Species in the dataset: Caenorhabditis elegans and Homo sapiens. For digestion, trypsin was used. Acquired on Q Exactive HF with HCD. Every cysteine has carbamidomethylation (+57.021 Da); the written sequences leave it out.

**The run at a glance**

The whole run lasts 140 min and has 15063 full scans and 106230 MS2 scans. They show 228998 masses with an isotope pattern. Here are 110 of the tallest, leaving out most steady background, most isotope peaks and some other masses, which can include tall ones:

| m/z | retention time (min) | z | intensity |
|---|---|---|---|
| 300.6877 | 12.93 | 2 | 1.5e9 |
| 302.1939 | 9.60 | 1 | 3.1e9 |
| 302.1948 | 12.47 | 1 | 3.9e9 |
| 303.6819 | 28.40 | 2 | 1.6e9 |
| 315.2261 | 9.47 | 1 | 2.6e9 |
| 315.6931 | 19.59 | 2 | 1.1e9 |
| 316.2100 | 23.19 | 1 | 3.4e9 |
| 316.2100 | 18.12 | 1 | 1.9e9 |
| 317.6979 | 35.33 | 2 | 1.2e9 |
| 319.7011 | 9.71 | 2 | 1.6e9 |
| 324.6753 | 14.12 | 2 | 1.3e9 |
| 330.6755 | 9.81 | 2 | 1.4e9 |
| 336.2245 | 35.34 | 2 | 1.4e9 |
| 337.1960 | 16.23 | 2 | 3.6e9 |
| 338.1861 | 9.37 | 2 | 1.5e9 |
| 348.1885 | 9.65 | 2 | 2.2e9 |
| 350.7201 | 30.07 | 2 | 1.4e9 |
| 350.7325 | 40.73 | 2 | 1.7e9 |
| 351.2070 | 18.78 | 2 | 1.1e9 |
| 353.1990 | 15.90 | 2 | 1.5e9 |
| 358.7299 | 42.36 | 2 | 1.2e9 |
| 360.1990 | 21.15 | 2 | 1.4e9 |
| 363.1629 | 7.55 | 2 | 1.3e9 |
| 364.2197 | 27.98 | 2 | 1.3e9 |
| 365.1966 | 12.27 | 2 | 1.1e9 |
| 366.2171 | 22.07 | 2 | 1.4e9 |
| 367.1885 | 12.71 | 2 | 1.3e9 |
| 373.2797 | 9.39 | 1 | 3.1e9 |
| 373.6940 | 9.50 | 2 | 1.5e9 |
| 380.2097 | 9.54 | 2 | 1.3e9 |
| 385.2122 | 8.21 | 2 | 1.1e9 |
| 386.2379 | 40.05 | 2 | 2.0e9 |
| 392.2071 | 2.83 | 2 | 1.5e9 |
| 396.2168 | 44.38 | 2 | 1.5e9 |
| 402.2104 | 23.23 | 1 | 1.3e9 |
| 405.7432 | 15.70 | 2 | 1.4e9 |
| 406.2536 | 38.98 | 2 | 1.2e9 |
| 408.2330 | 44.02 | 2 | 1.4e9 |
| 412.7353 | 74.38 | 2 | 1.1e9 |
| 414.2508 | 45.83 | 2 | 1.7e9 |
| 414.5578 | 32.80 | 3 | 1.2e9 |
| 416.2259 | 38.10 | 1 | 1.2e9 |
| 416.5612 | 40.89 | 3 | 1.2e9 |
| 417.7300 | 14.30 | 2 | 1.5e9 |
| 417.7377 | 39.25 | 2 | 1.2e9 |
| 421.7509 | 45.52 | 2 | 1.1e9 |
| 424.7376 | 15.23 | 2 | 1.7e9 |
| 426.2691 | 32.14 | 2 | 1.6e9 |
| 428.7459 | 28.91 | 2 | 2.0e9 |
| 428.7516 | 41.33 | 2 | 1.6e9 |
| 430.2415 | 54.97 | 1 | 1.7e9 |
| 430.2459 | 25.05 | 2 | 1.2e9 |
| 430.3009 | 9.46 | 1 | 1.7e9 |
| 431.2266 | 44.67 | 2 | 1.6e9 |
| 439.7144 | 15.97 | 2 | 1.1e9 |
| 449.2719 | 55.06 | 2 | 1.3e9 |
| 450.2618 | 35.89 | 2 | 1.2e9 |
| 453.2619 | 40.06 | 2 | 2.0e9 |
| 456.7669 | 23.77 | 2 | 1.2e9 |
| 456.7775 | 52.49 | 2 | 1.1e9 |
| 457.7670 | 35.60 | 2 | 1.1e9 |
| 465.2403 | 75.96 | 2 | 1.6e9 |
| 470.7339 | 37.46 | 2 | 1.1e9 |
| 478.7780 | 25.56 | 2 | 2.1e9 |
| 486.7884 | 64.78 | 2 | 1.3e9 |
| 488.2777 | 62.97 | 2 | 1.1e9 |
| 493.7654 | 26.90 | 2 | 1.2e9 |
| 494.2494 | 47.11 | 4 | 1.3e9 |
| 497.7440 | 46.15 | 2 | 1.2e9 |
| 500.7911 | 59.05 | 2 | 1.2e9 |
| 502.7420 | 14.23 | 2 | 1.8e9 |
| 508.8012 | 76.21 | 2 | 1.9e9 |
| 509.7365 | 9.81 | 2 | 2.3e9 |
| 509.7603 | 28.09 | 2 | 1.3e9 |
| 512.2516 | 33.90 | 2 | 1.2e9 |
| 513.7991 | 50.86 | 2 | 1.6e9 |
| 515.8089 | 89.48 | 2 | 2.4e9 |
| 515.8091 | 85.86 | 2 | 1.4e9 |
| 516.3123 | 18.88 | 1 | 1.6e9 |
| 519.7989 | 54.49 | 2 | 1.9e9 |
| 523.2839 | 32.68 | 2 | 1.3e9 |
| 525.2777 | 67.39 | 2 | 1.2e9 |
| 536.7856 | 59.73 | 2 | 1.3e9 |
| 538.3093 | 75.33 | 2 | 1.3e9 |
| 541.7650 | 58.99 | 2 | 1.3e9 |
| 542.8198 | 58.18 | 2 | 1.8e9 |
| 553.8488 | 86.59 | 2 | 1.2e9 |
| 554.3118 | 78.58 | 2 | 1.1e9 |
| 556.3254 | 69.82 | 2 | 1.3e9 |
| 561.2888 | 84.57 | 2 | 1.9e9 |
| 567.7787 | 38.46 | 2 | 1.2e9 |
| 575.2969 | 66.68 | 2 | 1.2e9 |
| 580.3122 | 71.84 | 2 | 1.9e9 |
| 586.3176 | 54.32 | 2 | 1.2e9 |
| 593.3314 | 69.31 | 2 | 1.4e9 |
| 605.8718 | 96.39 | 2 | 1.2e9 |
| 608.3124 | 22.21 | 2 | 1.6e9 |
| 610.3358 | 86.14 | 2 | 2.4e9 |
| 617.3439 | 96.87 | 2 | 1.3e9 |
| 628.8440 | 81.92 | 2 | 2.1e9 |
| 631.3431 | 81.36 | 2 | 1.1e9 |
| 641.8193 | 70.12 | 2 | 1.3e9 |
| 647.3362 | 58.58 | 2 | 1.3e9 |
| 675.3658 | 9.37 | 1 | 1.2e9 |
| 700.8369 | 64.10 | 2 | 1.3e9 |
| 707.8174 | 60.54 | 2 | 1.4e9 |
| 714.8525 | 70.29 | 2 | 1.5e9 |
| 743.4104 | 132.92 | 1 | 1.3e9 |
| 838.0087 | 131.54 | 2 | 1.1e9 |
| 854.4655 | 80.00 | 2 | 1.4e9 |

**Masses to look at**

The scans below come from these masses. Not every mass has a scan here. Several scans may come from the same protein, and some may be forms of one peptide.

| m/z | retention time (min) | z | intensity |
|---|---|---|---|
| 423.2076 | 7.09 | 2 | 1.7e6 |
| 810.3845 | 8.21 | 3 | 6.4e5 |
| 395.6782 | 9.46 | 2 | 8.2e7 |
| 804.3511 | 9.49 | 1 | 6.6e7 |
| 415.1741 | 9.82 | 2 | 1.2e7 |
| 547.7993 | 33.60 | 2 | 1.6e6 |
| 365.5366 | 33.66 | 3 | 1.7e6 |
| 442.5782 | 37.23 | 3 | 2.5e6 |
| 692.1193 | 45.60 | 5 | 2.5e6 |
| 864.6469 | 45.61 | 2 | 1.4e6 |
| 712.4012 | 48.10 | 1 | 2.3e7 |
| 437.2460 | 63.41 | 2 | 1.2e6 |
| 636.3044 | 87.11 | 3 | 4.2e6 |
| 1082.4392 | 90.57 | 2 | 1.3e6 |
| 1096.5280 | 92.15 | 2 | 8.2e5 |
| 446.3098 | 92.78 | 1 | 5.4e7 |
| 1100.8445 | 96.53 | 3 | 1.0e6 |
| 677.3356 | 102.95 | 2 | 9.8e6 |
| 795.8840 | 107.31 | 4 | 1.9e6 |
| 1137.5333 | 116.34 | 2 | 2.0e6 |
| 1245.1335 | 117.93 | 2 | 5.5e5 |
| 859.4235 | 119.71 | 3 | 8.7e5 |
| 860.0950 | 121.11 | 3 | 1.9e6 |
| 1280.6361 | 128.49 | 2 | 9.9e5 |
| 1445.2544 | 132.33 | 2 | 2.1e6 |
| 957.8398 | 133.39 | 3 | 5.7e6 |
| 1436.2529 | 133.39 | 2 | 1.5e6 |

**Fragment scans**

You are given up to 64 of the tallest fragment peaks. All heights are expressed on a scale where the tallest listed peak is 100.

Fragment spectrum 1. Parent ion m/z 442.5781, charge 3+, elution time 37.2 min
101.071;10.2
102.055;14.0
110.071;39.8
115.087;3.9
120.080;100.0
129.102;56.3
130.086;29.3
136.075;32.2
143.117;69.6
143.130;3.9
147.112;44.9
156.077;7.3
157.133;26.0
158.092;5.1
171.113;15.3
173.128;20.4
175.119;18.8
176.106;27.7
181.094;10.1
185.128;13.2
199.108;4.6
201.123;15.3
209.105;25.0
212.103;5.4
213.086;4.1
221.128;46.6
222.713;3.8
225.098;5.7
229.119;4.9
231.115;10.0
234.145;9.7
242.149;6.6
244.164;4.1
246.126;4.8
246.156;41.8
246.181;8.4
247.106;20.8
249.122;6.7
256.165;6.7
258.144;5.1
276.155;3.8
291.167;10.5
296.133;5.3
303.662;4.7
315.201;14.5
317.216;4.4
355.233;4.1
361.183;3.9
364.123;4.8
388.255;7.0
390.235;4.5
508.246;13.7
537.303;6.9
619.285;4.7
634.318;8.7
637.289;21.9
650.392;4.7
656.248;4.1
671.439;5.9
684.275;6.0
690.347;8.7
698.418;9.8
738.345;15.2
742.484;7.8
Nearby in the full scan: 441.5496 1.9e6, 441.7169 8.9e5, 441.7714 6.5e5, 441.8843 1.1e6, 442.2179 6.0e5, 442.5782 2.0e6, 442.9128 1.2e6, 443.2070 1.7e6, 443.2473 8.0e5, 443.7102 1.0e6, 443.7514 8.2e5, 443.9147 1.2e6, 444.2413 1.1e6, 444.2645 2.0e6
Annotation: 147.112 -> y1 +K, 246.181 -> y2 +V, 317.216 -> y3 +A, 388.255 -> y4 +A, 671.439 -> y7 +AVI, 742.484 -> y8 +A, 171.113 -> b2 +AV, 129.102 -> y1-H2O, 130.086 -> y1-NH3, 143.117 -> a2, 242.149 -> int. AAV, 256.165 -> int. IAA, 355.233 -> int. AAVI, 102.055 -> immonium E, 110.071 -> immonium H
Best match: AVEM[Oxidation]HAAVIAAVK, probability 98%

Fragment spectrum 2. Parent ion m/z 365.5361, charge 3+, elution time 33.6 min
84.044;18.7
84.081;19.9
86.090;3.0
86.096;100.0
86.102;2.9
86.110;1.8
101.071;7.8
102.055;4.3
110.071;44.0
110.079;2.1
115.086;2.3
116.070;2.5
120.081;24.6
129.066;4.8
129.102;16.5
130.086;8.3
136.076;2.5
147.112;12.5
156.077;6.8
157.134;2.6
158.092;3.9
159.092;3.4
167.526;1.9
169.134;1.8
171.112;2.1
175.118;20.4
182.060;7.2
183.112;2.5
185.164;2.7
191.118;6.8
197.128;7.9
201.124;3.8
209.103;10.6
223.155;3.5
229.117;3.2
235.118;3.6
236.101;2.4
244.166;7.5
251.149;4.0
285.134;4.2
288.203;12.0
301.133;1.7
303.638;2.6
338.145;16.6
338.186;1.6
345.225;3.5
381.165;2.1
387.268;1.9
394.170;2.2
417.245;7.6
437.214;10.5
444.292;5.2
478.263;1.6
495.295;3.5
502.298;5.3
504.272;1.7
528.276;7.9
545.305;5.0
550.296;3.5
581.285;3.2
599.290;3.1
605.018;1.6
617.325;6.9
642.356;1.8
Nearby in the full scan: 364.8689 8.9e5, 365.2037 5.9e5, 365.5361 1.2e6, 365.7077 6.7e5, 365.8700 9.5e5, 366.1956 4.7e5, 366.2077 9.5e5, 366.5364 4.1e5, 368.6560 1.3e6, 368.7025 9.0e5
Annotation: 175.118 -> y1 +R, 288.203 -> y2 +L, 417.245 -> y3 +E, 545.305 -> y4 +Q, 209.103 -> b2 +AH, 338.145 -> b3 +E, 437.214 -> b4 +V, 550.296 -> b5 +L, 158.092 -> y1-NH3, 528.276 -> y4-NH3, 201.124 -> int. EV-CO, 229.117 -> int. EV, 84.044 -> immonium E-H2O, 86.096 -> immonium L/I, 101.071 -> immonium Q, 102.055 -> immonium E, 110.071 -> immonium H
Best match: AHEVLQELR, probability 99%

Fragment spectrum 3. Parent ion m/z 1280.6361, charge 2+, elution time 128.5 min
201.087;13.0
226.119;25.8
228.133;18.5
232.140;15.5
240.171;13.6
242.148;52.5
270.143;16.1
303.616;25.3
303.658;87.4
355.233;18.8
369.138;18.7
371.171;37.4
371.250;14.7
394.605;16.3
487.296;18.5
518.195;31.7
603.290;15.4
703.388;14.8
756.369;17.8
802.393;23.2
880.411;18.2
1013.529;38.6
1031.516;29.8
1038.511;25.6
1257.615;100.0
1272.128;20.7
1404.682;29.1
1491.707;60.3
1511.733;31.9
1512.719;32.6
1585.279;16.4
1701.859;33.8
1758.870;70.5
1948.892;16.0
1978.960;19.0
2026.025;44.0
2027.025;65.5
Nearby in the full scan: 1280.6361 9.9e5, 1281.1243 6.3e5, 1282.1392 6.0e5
Annotation: 232.140 -> y2 +GR, 703.388 -> y7, 1031.516 -> y10 +AQE, 1257.615 -> y12 +PE, 1404.682 -> y13 +F, 1491.707 -> y14 +S, 1701.859 -> y16 +PI, 1758.870 -> y17 +G, 2026.025 -> y20 +PGI, 1013.529 -> y20++, 802.393 -> b8, 518.195 -> b5-NH3, 1511.733 -> b15-H2O, 1512.719 -> b15-NH3, 1272.128 -> parent-NH3++, 201.087 -> int. EA, 226.119 -> int. APG, 228.133 -> int. GIG, 2027.025 -> y20 iso1
Best match: QFGMAPGIGPISFPEAQEGLMGIGR, probability 90%

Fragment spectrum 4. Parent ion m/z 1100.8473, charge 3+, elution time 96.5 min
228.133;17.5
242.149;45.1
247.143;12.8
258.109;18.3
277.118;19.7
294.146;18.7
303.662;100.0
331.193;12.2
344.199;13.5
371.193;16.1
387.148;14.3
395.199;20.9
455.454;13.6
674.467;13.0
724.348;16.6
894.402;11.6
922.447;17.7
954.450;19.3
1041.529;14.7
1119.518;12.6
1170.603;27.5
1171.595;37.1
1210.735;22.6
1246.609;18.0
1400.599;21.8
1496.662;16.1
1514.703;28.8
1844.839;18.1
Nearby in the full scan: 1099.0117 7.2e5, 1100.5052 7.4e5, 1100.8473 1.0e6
Annotation: 294.146 -> y2 +M[Oxidation]K, 395.199 -> y3 +T, 724.348 -> y6 +TDI, 1496.662 -> y13, 954.450 -> y17++, 1119.518 -> y21++, 242.149 -> b2 +LQ, 371.193 -> b3 +E, 277.118 -> y2-NH3, 1246.609 -> y11-CH4SO, 922.447 -> y17-CH4SO++, 387.148 -> int. QEE
Best match: LQEEFEATLGASDPNSLADDIDKDTDITM[Oxidation]K picked at isotope +2, probability 90%

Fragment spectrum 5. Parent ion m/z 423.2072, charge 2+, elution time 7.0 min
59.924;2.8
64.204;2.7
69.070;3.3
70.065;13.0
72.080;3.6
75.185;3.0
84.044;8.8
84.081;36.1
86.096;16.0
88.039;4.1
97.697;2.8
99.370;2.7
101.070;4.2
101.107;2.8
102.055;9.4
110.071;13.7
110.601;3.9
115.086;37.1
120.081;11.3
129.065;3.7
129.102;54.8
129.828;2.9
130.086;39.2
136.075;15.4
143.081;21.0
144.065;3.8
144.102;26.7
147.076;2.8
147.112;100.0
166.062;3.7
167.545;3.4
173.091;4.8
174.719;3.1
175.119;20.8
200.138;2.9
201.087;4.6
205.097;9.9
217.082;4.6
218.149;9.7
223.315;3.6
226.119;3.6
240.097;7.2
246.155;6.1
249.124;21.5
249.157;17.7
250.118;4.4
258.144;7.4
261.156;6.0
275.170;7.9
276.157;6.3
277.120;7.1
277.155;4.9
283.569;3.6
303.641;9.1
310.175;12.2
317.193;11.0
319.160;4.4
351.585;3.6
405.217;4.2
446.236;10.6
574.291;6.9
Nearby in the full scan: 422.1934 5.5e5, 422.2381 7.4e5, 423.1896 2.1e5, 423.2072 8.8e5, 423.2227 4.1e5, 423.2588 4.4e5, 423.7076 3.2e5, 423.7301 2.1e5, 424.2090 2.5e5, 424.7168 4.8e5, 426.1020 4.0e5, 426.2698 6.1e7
Annotation: 175.119 -> y1 +R, 246.155 -> y2 +A, 317.193 -> y3 +A, 446.236 -> y4 +E, 574.291 -> y5 +Q, 143.081 -> b2 +AA, 115.086 -> a2, 84.044 -> immonium E-H2O, 101.070 -> immonium Q, 102.055 -> immonium E
Best match: AAEQEAAR, probability 99%

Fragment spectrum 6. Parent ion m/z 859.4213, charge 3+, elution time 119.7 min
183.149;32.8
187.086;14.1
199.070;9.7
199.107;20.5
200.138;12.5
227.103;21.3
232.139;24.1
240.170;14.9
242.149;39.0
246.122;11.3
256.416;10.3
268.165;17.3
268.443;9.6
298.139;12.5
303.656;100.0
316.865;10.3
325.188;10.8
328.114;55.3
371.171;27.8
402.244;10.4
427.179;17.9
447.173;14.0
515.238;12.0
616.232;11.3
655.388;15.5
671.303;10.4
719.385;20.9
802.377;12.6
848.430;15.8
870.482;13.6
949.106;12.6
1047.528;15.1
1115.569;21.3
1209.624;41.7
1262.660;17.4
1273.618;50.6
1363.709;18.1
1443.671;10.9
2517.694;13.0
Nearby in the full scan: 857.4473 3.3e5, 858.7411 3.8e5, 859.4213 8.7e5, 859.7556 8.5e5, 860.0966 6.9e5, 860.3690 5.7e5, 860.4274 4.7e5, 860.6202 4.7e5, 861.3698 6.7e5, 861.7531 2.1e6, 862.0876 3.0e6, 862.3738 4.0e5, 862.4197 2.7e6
Relative to scan 3, this peptide measures about 15.98 Da heavier. Shared peaks include that scan's y2. Shifted by that mass: scan 3's y7 to 719.385, y12 to 1273.618.
Annotation: 232.139 -> y2 +GR, 402.244 -> y4 +GI, 719.385 -> y7 +GLM[Oxidation], 848.430 -> y8 +E, 1047.528 -> y10 +AQ, 1273.618 -> y12 +PE, 655.388 -> y7-CH4SO, 1209.624 -> y12-CH4SO, 447.173 -> b4-NH3, 268.165 -> int. PGI, 298.139 -> int. PEA, 325.188 -> int. PGIG
Best match: QFGMAPGIGPISFPEAQEGLM[Oxidation]GIGR, probability 90%

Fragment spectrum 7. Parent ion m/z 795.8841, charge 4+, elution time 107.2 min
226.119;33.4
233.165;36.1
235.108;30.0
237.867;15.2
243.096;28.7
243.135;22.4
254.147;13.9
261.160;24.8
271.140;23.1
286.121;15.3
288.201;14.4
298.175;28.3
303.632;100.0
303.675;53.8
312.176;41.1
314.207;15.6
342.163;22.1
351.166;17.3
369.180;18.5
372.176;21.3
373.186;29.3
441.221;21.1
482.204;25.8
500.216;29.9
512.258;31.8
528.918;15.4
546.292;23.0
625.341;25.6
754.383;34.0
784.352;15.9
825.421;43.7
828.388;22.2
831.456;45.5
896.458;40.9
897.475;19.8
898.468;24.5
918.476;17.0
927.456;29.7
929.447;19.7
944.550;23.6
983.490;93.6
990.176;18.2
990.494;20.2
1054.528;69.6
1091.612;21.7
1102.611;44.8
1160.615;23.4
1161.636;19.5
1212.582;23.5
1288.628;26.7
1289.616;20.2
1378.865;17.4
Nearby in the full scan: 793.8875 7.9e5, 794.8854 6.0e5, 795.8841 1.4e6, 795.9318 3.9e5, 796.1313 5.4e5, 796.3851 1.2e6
Annotation: 312.176 -> y2 +HR, 441.221 -> y3 +E, 512.258 -> y4 +A, 625.341 -> y5 +L, 754.383 -> y6 +E, 825.421 -> y7 +A, 896.458 -> y8 +A, 983.490 -> y9 +S, 1054.528 -> y10 +A, 1288.628 -> y12 +SF, 927.456 -> y26+++, 271.140 -> b3 +GNV, 369.180 -> y6-NH3++, 314.207 -> int. LSI, 373.186 -> int. RDT
Best match: GNVEDFGLRDTLSIASTDSFASAAELAEHR picked at isotope +1, probability 90%

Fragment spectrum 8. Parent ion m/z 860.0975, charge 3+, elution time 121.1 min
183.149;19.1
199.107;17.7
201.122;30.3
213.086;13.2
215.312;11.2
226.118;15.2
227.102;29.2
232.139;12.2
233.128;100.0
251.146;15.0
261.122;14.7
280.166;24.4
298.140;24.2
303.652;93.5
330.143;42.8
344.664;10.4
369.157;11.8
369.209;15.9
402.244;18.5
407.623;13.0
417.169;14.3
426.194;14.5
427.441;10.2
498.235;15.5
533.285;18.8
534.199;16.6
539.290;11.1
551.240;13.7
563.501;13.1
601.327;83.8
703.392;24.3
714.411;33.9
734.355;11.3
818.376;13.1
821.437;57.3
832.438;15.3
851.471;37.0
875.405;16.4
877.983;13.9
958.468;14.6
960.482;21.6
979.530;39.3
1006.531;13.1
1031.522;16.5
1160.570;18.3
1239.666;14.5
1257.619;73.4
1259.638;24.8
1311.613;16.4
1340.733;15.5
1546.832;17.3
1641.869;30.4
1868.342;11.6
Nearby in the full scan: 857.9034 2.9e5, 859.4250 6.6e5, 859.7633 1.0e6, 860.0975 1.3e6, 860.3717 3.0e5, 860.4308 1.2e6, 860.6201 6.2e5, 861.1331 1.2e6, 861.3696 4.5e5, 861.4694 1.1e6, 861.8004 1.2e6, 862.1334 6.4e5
Annotation: 232.139 -> y2 +GR, 402.244 -> y4 +GI, 533.285 -> y5 +M, 703.392 -> y7 +GL, 832.438 -> y8 +E, 960.482 -> y9 +Q, 1031.522 -> y10 +A, 1160.570 -> y11 +E, 1257.619 -> y12 +P, 818.376 -> b8, 875.405 -> b9 +G, 534.199 -> b5-NH3, 226.118 -> int. APG, 298.140 -> int. PEA, 426.194 -> int. PEAQ
Best match: QFGM[Oxidation]APGIGPISFPEAQEGLMGIGR picked at isotope +2, probability 90%

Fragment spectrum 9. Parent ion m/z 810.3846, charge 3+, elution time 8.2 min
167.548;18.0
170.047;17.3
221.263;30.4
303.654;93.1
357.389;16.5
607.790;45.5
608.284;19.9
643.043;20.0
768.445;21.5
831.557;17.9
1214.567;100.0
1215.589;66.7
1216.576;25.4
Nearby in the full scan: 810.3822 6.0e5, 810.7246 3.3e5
Annotation: no ion series assigned
Best match: no confident match

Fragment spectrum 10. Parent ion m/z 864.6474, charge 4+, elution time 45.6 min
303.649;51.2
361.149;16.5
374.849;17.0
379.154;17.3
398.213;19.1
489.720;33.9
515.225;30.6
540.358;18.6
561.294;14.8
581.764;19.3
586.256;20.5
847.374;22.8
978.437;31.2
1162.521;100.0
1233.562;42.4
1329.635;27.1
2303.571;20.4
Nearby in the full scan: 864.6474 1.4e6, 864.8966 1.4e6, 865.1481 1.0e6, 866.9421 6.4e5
Annotation: 398.213 -> y4, 978.437 -> y10, 489.720 -> y10++, 1162.521 -> y12 +PS, 581.764 -> y12++, 1233.562 -> y13 +A, 379.154 -> b3 +YSQ, 361.149 -> b3-H2O, 515.225 -> int. PCSAV
Best match: YSQPATSTHSPQPDPLPCSAVAPSPGSDSHHGGK picked at isotope +1, probability 60%

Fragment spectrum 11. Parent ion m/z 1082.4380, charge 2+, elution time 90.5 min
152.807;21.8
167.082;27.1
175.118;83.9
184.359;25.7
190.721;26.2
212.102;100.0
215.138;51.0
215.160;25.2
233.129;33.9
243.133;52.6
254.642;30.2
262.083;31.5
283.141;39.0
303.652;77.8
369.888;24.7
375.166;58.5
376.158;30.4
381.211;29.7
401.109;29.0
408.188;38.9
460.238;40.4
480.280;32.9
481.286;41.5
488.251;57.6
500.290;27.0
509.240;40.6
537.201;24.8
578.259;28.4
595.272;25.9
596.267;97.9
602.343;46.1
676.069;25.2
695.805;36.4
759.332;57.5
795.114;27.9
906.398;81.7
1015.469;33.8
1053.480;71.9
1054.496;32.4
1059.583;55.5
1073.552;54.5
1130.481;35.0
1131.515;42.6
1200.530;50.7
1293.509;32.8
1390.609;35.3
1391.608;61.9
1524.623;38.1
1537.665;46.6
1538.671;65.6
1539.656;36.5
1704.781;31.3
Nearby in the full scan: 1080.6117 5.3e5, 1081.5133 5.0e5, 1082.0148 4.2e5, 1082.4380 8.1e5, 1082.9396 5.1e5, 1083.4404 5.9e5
Annotation: 408.188 -> y3 +CTK, 509.240 -> y4 +T, 596.267 -> y5 +S, 759.332 -> y6 +Y, 906.398 -> y7 +F, 1053.480 -> y8 +F, 1200.530 -> y9 +F, 212.102 -> b2 +PN, 578.259 -> y5-H2O
Best match: PNQGEDCYFFFYSTCTK, probability 99%

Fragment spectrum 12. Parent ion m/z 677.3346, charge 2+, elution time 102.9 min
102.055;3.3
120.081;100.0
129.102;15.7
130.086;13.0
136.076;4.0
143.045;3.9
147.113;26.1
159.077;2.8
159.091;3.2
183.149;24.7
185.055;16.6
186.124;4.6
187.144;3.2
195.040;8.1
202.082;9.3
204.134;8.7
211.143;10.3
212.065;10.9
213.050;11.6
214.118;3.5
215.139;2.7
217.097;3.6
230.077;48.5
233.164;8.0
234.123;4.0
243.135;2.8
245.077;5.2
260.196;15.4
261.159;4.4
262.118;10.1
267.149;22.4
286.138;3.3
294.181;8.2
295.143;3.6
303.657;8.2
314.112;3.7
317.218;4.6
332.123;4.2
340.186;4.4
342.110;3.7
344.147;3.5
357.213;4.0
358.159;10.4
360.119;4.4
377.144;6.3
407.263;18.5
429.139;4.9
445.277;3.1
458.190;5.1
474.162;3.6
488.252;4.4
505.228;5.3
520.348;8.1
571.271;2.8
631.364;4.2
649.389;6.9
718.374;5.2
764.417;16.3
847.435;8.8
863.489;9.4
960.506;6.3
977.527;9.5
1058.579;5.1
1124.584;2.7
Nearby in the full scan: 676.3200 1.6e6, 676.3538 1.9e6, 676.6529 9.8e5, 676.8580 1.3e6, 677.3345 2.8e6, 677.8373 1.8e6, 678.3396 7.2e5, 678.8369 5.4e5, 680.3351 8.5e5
Annotation: 147.113 -> y1 +K, 260.196 -> y2 +L, 407.263 -> y3 +F, 520.348 -> y4 +I, 649.389 -> y5 +E, 764.417 -> y6 +D, 863.489 -> y7 +V, 977.527 -> y8 +N, 1124.584 -> y9 +F, 230.077 -> b2 +DN, 377.144 -> b3 +F, 129.102 -> y1-H2O, 130.086 -> y1-NH3, 960.506 -> y8-NH3, 212.065 -> b2-H2O, 213.050 -> b2-NH3, 360.119 -> b3-NH3, 474.162 -> b4-NH3, 202.082 -> a2, 186.124 -> int. NV-CO, 214.118 -> int. NV, 215.139 -> int. EI-CO, 233.164 -> int. IF-CO, 234.123 -> int. NF-CO, 243.135 -> int. EI, 245.077 -> int. DE, 261.159 -> int. IF, 262.118 -> int. NF, 344.147 -> int. VDE, 358.159 -> int. DEI, 458.190 -> int. NVDE, 505.228 -> int. DEIF, 102.055 -> immonium E, 120.081 -> immonium F
Best match: DNFNVDEIFLK, probability 99%

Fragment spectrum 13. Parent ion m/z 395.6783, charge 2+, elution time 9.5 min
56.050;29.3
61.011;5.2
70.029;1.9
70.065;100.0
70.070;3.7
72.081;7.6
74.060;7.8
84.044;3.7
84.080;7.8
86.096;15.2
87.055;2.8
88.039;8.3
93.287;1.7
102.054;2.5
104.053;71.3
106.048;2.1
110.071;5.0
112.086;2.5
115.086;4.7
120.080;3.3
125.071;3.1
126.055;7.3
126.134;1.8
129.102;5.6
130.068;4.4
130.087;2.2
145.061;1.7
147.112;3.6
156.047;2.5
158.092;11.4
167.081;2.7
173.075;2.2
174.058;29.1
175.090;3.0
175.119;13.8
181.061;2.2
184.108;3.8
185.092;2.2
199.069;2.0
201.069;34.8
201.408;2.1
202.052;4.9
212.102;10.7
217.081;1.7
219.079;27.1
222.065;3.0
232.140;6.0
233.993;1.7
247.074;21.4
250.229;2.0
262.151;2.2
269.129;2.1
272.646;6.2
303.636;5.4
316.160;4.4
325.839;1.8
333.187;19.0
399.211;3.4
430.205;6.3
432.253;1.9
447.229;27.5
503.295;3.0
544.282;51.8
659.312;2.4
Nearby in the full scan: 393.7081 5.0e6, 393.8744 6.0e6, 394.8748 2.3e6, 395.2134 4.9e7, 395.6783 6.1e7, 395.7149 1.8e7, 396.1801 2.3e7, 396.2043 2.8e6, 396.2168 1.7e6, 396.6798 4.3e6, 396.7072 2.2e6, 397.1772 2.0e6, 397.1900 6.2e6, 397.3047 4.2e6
Annotation: 175.119 -> y1 +R, 232.140 -> y2 +G, 333.187 -> y3 +T, 447.229 -> y4 +N, 544.282 -> y5 +P, 272.646 -> y5++, 659.312 -> y6 +D, 247.074 -> b2 +MD, 158.092 -> y1-NH3, 316.160 -> y3-NH3, 430.205 -> y4-NH3, 219.079 -> a2, 184.108 -> int. PN-CO, 212.102 -> int. PN, 70.065 -> immonium P, 74.060 -> immonium T, 87.055 -> immonium N, 88.039 -> immonium D, 104.053 -> immonium M, 112.086 -> immonium R-NH3
Best match: MDPNTGR, probability 99%

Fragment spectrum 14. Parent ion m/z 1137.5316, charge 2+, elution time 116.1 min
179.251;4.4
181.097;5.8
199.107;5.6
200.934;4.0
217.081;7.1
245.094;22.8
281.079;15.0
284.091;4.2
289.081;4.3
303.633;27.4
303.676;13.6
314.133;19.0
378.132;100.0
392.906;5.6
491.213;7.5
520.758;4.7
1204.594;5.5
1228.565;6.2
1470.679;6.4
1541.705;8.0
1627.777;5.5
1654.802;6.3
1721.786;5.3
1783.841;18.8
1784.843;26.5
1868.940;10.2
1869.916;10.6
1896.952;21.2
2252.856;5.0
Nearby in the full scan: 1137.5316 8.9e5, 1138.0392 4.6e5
Annotation: 281.079 -> y2 +M[Oxidation]D, 378.132 -> y3 +P, 491.213 -> y4 +L, 1228.565 -> b10, 1470.679 -> b12 +IE, 1541.705 -> b13 +A, 1654.802 -> b14 +I, 1783.841 -> b15 +E, 217.081 -> y2-CH4SO, 314.133 -> y3-CH4SO, 245.094 -> int. PM[Oxidation], 1784.843 -> b15 iso1
Best match: IREYFGEFGEIEAIELPM[Oxidation]D, probability 90%

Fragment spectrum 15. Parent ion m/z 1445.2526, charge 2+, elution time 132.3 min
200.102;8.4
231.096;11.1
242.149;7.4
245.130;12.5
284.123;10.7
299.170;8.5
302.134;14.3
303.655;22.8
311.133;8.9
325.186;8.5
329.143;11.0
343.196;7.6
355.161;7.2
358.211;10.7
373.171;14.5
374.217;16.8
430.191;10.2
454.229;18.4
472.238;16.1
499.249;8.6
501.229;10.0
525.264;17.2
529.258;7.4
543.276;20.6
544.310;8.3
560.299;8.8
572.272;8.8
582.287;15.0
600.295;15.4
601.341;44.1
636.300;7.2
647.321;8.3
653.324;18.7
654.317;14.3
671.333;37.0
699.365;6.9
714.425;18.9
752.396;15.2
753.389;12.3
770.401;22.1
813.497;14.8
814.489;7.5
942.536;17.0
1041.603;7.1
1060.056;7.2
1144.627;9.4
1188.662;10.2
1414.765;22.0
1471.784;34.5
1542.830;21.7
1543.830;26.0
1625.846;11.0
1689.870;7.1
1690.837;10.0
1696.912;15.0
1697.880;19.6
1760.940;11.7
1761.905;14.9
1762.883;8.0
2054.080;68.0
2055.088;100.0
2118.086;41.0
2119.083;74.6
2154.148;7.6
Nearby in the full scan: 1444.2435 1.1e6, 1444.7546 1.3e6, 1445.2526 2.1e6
Annotation: 374.217 -> y4, 601.341 -> y7 +GGL, 714.425 -> y8 +I, 813.497 -> y9 +V, 942.536 -> y10 +E, 1041.603 -> y11 +V, 1188.662 -> y12 +F, 1414.765 -> y14 +PE, 1471.784 -> y15 +G, 1542.830 -> y16 +A, 1689.870 -> y17 +M[Oxidation], 2118.086 -> y21, 242.149 -> b3 +AVA, 343.196 -> b4 +T, 472.238 -> b5 +E, 543.276 -> b6 +A, 671.333 -> b7 +Q, 770.401 -> b8 +V, 699.365 -> y14-NH3++, 325.186 -> b4-H2O, 454.229 -> b5-H2O, 525.264 -> b6-H2O, 653.324 -> b7-H2O, 752.396 -> b8-H2O, 200.102 -> int. AQ, 231.096 -> int. TE, 284.123 -> int. GPE, 299.170 -> int. AQV, 302.134 -> int. ATE, 311.133 -> int. EAQ-H2O, 329.143 -> int. EAQ, 355.161 -> int. AGPE, 358.211 -> int. PFL, 373.171 -> int. ATEA, 430.191 -> int. TEAQ, 647.321 -> int. PFLAM[Oxidation]A, 1543.830 -> y16 iso1, 2119.083 -> y21 iso1
Best match: AVATEAQVPFLAM[Oxidation]AGPEFVEVIGGLGAAR picked at isotope +2, probability 99%

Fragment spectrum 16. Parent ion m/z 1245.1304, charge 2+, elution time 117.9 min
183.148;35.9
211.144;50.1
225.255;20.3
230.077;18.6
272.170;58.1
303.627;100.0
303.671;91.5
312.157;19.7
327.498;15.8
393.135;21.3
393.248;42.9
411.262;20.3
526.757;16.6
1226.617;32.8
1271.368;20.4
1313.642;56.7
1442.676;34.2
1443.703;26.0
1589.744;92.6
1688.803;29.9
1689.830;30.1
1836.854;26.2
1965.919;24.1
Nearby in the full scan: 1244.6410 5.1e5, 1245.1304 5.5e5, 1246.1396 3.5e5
Annotation: no ion series assigned
Best match: unassigned

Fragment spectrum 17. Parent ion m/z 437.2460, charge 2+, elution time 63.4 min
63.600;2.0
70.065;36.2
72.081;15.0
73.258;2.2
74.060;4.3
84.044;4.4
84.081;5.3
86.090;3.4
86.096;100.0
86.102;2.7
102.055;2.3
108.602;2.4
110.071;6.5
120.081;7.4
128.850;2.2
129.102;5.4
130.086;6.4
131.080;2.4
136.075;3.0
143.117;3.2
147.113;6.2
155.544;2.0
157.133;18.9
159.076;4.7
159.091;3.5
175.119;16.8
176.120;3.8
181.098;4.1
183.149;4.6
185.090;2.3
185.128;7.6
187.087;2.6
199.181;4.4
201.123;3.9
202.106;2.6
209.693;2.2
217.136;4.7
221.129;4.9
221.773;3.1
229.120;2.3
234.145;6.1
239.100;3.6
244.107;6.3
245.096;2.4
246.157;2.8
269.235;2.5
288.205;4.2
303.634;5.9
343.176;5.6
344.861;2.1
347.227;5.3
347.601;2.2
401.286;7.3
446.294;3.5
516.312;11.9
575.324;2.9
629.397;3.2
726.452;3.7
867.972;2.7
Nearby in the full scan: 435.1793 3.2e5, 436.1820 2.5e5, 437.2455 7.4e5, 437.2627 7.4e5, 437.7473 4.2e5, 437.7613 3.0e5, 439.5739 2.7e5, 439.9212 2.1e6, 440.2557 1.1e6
Annotation: 175.119 -> y1 +R, 288.205 -> y2 +L, 401.286 -> y3 +I, 516.312 -> y4 +D, 629.397 -> y5 +L, 726.452 -> y6 +P, 245.096 -> b2 +M[Oxidation]P, 181.098 -> b2-CH4SO, 201.123 -> int. LD-CO, 229.120 -> int. LD, 70.065 -> immonium P, 86.096 -> immonium L/I, 176.120 -> y1 iso1
Best match: M[Oxidation]PLDILR, probability 99%

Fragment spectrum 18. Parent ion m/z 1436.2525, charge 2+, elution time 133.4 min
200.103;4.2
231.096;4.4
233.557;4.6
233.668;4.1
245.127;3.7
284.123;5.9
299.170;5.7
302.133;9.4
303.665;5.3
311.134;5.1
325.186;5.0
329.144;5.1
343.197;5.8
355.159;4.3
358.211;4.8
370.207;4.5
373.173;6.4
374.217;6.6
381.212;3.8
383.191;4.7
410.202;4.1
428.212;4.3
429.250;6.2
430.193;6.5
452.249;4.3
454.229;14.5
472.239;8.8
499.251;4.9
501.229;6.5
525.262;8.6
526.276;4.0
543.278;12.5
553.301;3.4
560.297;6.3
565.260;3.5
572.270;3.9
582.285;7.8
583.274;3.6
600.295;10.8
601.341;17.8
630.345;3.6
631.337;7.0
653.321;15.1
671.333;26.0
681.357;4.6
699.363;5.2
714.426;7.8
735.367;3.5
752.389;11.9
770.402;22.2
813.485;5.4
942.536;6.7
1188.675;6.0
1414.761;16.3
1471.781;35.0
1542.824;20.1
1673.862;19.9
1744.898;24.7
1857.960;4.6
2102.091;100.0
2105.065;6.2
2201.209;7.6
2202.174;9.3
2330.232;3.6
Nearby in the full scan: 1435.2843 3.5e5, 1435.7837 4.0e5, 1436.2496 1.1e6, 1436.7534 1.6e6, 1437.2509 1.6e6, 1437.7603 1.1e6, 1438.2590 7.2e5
Annotation: 374.217 -> y4, 601.341 -> y7 +GGL, 714.426 -> y8 +I, 813.485 -> y9 +V, 942.536 -> y10 +E, 1188.675 -> y12 +FV, 1414.761 -> y14 +PE, 1471.781 -> y15 +G, 1542.824 -> y16 +A, 1673.862 -> y17 +M, 1744.898 -> y18 +A, 1857.960 -> y19 +L, 2102.091 -> y21 +PF, 2201.209 -> y22 +V, 343.197 -> b4, 472.239 -> b5 +E, 543.278 -> b6 +A, 671.333 -> b7 +Q, 770.402 -> b8 +V, 699.363 -> y14-NH3++, 325.186 -> b4-H2O, 454.229 -> b5-H2O, 525.262 -> b6-H2O, 653.321 -> b7-H2O, 752.389 -> b8-H2O, 200.103 -> int. AQ, 231.096 -> int. TE, 245.127 -> int. PF, 284.123 -> int. GPE, 299.170 -> int. AQV, 302.133 -> int. ATE, 311.134 -> int. EAQ-H2O, 329.144 -> int. EAQ, 355.159 -> int. AGPE, 358.211 -> int. PFL, 373.173 -> int. ATEA, 428.212 -> int. EAQV, 429.250 -> int. PFLA, 430.193 -> int. TEAQ
Best match: AVATEAQVPFLAMAGPEFVEVIGGLGAAR, probability 99%

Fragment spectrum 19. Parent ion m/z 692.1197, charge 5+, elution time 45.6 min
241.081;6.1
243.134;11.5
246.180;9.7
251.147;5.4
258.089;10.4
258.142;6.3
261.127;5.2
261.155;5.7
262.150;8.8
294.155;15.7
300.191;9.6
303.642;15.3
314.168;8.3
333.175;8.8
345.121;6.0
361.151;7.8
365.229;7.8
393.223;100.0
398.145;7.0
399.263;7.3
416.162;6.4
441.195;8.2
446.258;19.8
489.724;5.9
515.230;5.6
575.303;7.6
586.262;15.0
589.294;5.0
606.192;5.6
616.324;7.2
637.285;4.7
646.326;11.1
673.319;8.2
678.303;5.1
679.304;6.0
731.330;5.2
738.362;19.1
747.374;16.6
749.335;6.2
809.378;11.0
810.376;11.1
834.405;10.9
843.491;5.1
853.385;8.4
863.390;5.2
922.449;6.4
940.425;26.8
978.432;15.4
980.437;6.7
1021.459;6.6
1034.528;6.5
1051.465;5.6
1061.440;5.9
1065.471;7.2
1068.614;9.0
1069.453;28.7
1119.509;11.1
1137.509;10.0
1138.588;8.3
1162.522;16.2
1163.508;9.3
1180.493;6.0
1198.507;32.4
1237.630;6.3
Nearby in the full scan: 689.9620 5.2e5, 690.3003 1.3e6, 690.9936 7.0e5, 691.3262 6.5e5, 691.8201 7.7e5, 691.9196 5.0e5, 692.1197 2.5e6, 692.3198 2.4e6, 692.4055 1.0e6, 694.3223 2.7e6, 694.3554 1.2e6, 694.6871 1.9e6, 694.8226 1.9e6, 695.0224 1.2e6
Annotation: 261.155 -> y3 +GGK, 441.195 -> y9++, 978.432 -> y10 +P, 489.724 -> y10++, 1065.471 -> y11 +S, 1162.522 -> y12 +P, 749.335 -> b14++, 863.390 -> y9-H2O, 361.151 -> b3-H2O
Best match: YSQPATSTHSPQPDPLPCSAVAPSPGSDSHHGGK picked at isotope +2, probability 60%

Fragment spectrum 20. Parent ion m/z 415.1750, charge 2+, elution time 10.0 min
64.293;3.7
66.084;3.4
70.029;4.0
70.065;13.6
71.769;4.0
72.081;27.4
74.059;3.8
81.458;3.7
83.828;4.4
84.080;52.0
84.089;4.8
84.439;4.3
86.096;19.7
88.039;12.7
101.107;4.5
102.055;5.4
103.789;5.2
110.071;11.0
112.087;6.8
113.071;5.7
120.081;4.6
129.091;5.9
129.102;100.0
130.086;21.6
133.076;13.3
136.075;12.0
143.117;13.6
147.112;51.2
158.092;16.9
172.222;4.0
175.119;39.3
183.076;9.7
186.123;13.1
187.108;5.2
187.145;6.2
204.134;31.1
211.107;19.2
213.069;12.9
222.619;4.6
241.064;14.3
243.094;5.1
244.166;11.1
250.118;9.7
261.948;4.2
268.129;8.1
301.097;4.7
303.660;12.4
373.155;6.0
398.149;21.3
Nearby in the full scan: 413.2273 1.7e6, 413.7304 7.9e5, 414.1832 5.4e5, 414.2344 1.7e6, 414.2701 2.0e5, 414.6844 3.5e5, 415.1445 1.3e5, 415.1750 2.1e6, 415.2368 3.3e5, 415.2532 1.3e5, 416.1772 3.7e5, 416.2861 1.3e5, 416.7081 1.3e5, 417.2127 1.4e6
Annotation: no ion series assigned
Best match: unidentified

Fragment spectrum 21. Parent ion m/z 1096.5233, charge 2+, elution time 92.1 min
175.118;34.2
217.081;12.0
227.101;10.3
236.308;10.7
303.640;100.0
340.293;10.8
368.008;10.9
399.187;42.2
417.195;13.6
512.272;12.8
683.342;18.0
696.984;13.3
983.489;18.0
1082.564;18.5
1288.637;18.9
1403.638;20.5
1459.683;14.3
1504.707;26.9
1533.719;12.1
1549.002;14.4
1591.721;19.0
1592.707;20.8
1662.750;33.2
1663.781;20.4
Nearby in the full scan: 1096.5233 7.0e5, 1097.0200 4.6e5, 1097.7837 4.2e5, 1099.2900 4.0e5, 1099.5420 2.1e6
Annotation: 175.118 -> y1 +R, 983.489 -> y9, 1288.637 -> y12 +SFA, 1403.638 -> y13 +D, 1504.707 -> y14 +T, 1591.721 -> y15 +S, 1662.750 -> y16 +A, 217.081 -> b2 +DT, 417.195 -> b4 +LS, 399.187 -> b4-H2O, 512.272 -> b5-H2O
Best match: DTLSIASTDSFASAAELAEHR, probability 90%

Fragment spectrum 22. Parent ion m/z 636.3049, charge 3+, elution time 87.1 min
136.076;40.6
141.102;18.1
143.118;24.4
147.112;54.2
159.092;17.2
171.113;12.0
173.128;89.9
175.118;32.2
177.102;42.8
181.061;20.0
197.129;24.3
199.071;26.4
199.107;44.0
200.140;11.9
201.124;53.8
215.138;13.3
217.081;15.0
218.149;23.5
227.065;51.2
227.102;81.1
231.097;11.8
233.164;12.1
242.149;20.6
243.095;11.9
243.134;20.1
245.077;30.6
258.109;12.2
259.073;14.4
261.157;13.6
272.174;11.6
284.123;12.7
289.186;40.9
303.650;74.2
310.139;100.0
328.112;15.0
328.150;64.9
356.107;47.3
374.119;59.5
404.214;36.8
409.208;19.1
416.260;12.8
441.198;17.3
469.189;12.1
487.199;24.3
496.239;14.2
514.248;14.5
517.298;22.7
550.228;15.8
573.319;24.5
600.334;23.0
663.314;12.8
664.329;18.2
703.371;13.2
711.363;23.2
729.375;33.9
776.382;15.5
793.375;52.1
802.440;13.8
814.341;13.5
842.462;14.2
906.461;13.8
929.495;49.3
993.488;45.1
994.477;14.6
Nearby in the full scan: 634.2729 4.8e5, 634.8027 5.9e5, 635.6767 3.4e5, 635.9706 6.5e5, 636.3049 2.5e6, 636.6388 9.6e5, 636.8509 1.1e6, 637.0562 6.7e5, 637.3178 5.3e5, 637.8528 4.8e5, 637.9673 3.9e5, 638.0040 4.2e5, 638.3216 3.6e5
Annotation: no ion series assigned
Best match: unassigned

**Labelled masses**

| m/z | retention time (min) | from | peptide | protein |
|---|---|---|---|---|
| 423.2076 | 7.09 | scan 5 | AAEQEAAR | NAT8L |
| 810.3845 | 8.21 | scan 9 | unlabelled | - |
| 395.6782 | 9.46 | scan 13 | MDPNTGR | HNRNPAB |
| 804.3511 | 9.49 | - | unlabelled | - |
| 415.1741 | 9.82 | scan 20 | unlabelled | - |
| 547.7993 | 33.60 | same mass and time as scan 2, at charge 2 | AHEVLQELR | FBXO28 |
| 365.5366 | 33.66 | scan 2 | AHEVLQELR | FBXO28 |
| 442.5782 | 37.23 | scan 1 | AVEM[Oxidation]HAAVIAAVK | ZC3H11A |
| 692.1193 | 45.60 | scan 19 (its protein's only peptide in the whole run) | YSQPATSTHSPQPDPLPCSAVAPSPGSDSHHGGK picked at isotope +2 (uncertain) | HOXA5, if the peptide is right (rests on one peptide) |
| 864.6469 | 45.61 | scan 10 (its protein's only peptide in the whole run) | YSQPATSTHSPQPDPLPCSAVAPSPGSDSHHGGK picked at isotope +1 (uncertain) | HOXA5, if the peptide is right (rests on one peptide) |
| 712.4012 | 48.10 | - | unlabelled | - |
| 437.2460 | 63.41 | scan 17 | M[Oxidation]PLDILR | RAB12 |
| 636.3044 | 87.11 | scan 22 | unlabelled | - |
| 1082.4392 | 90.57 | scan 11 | PNQGEDCYFFFYSTCTK | ZC3H11A (or a close relative) |
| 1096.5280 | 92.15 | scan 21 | DTLSIASTDSFASAAELAEHR | MIGA1 |
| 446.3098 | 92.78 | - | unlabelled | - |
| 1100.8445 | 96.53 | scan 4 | LQEEFEATLGASDPNSLADDIDKDTDITM[Oxidation]K picked at isotope +2 | MIGA1 |
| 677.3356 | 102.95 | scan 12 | DNFNVDEIFLK | RAB12 |
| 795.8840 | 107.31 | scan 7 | GNVEDFGLRDTLSIASTDSFASAAELAEHR picked at isotope +1 | MIGA1 |
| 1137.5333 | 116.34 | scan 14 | IREYFGEFGEIEAIELPM[Oxidation]D | HNRNPAB |
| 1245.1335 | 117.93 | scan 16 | unlabelled | - |
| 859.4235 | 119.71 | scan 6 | QFGMAPGIGPISFPEAQEGLM[Oxidation]GIGR | SPG7 |
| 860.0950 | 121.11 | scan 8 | QFGM[Oxidation]APGIGPISFPEAQEGLMGIGR picked at isotope +2 | SPG7 |
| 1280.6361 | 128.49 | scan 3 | QFGMAPGIGPISFPEAQEGLMGIGR | SPG7 |
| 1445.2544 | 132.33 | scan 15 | AVATEAQVPFLAM[Oxidation]AGPEFVEVIGGLGAAR picked at isotope +2 | SPG7 |
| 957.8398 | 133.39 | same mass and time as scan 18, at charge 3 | AVATEAQVPFLAMAGPEFVEVIGGLGAAR | SPG7 |
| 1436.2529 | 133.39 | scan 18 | AVATEAQVPFLAMAGPEFVEVIGGLGAAR | SPG7 |

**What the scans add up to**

- Scans 1 and 11: 2 peptides of Zinc finger CCCH domain-containing protein 11A (ZC3H11A, O75152, Homo sapiens). These scans cover residues 2-18 and 672-684 of its 810 residues. 1 of the peptides could also come from a close relative.
- Scans 3, 6, 8, 15 and 18: 2 peptides of Mitochondrial inner membrane m-AAA protease component paraplegin (SPG7, Q9UQ90, Homo sapiens). These scans cover residues 361-389 and 664-688 of its 795 residues.
- Scans 4, 7 and 21: 3 peptides of Mitoguardin 1 (MIGA1, Q8NAN2, Homo sapiens). These scans cover residues 278-337 of its 632 residues.
- Scans 12 and 17: 2 peptides of Ras-related protein Rab-12 (RAB12, Q6IQ22, Homo sapiens). These scans cover residues 189-199 and 208-214 of its 244 residues.
- Scans 13 and 14: 2 peptides of Heterogeneous nuclear ribonucleoprotein A/B (HNRNPAB, Q99729, Homo sapiens). These scans cover residues 102-108 and 170-188 of its 332 residues.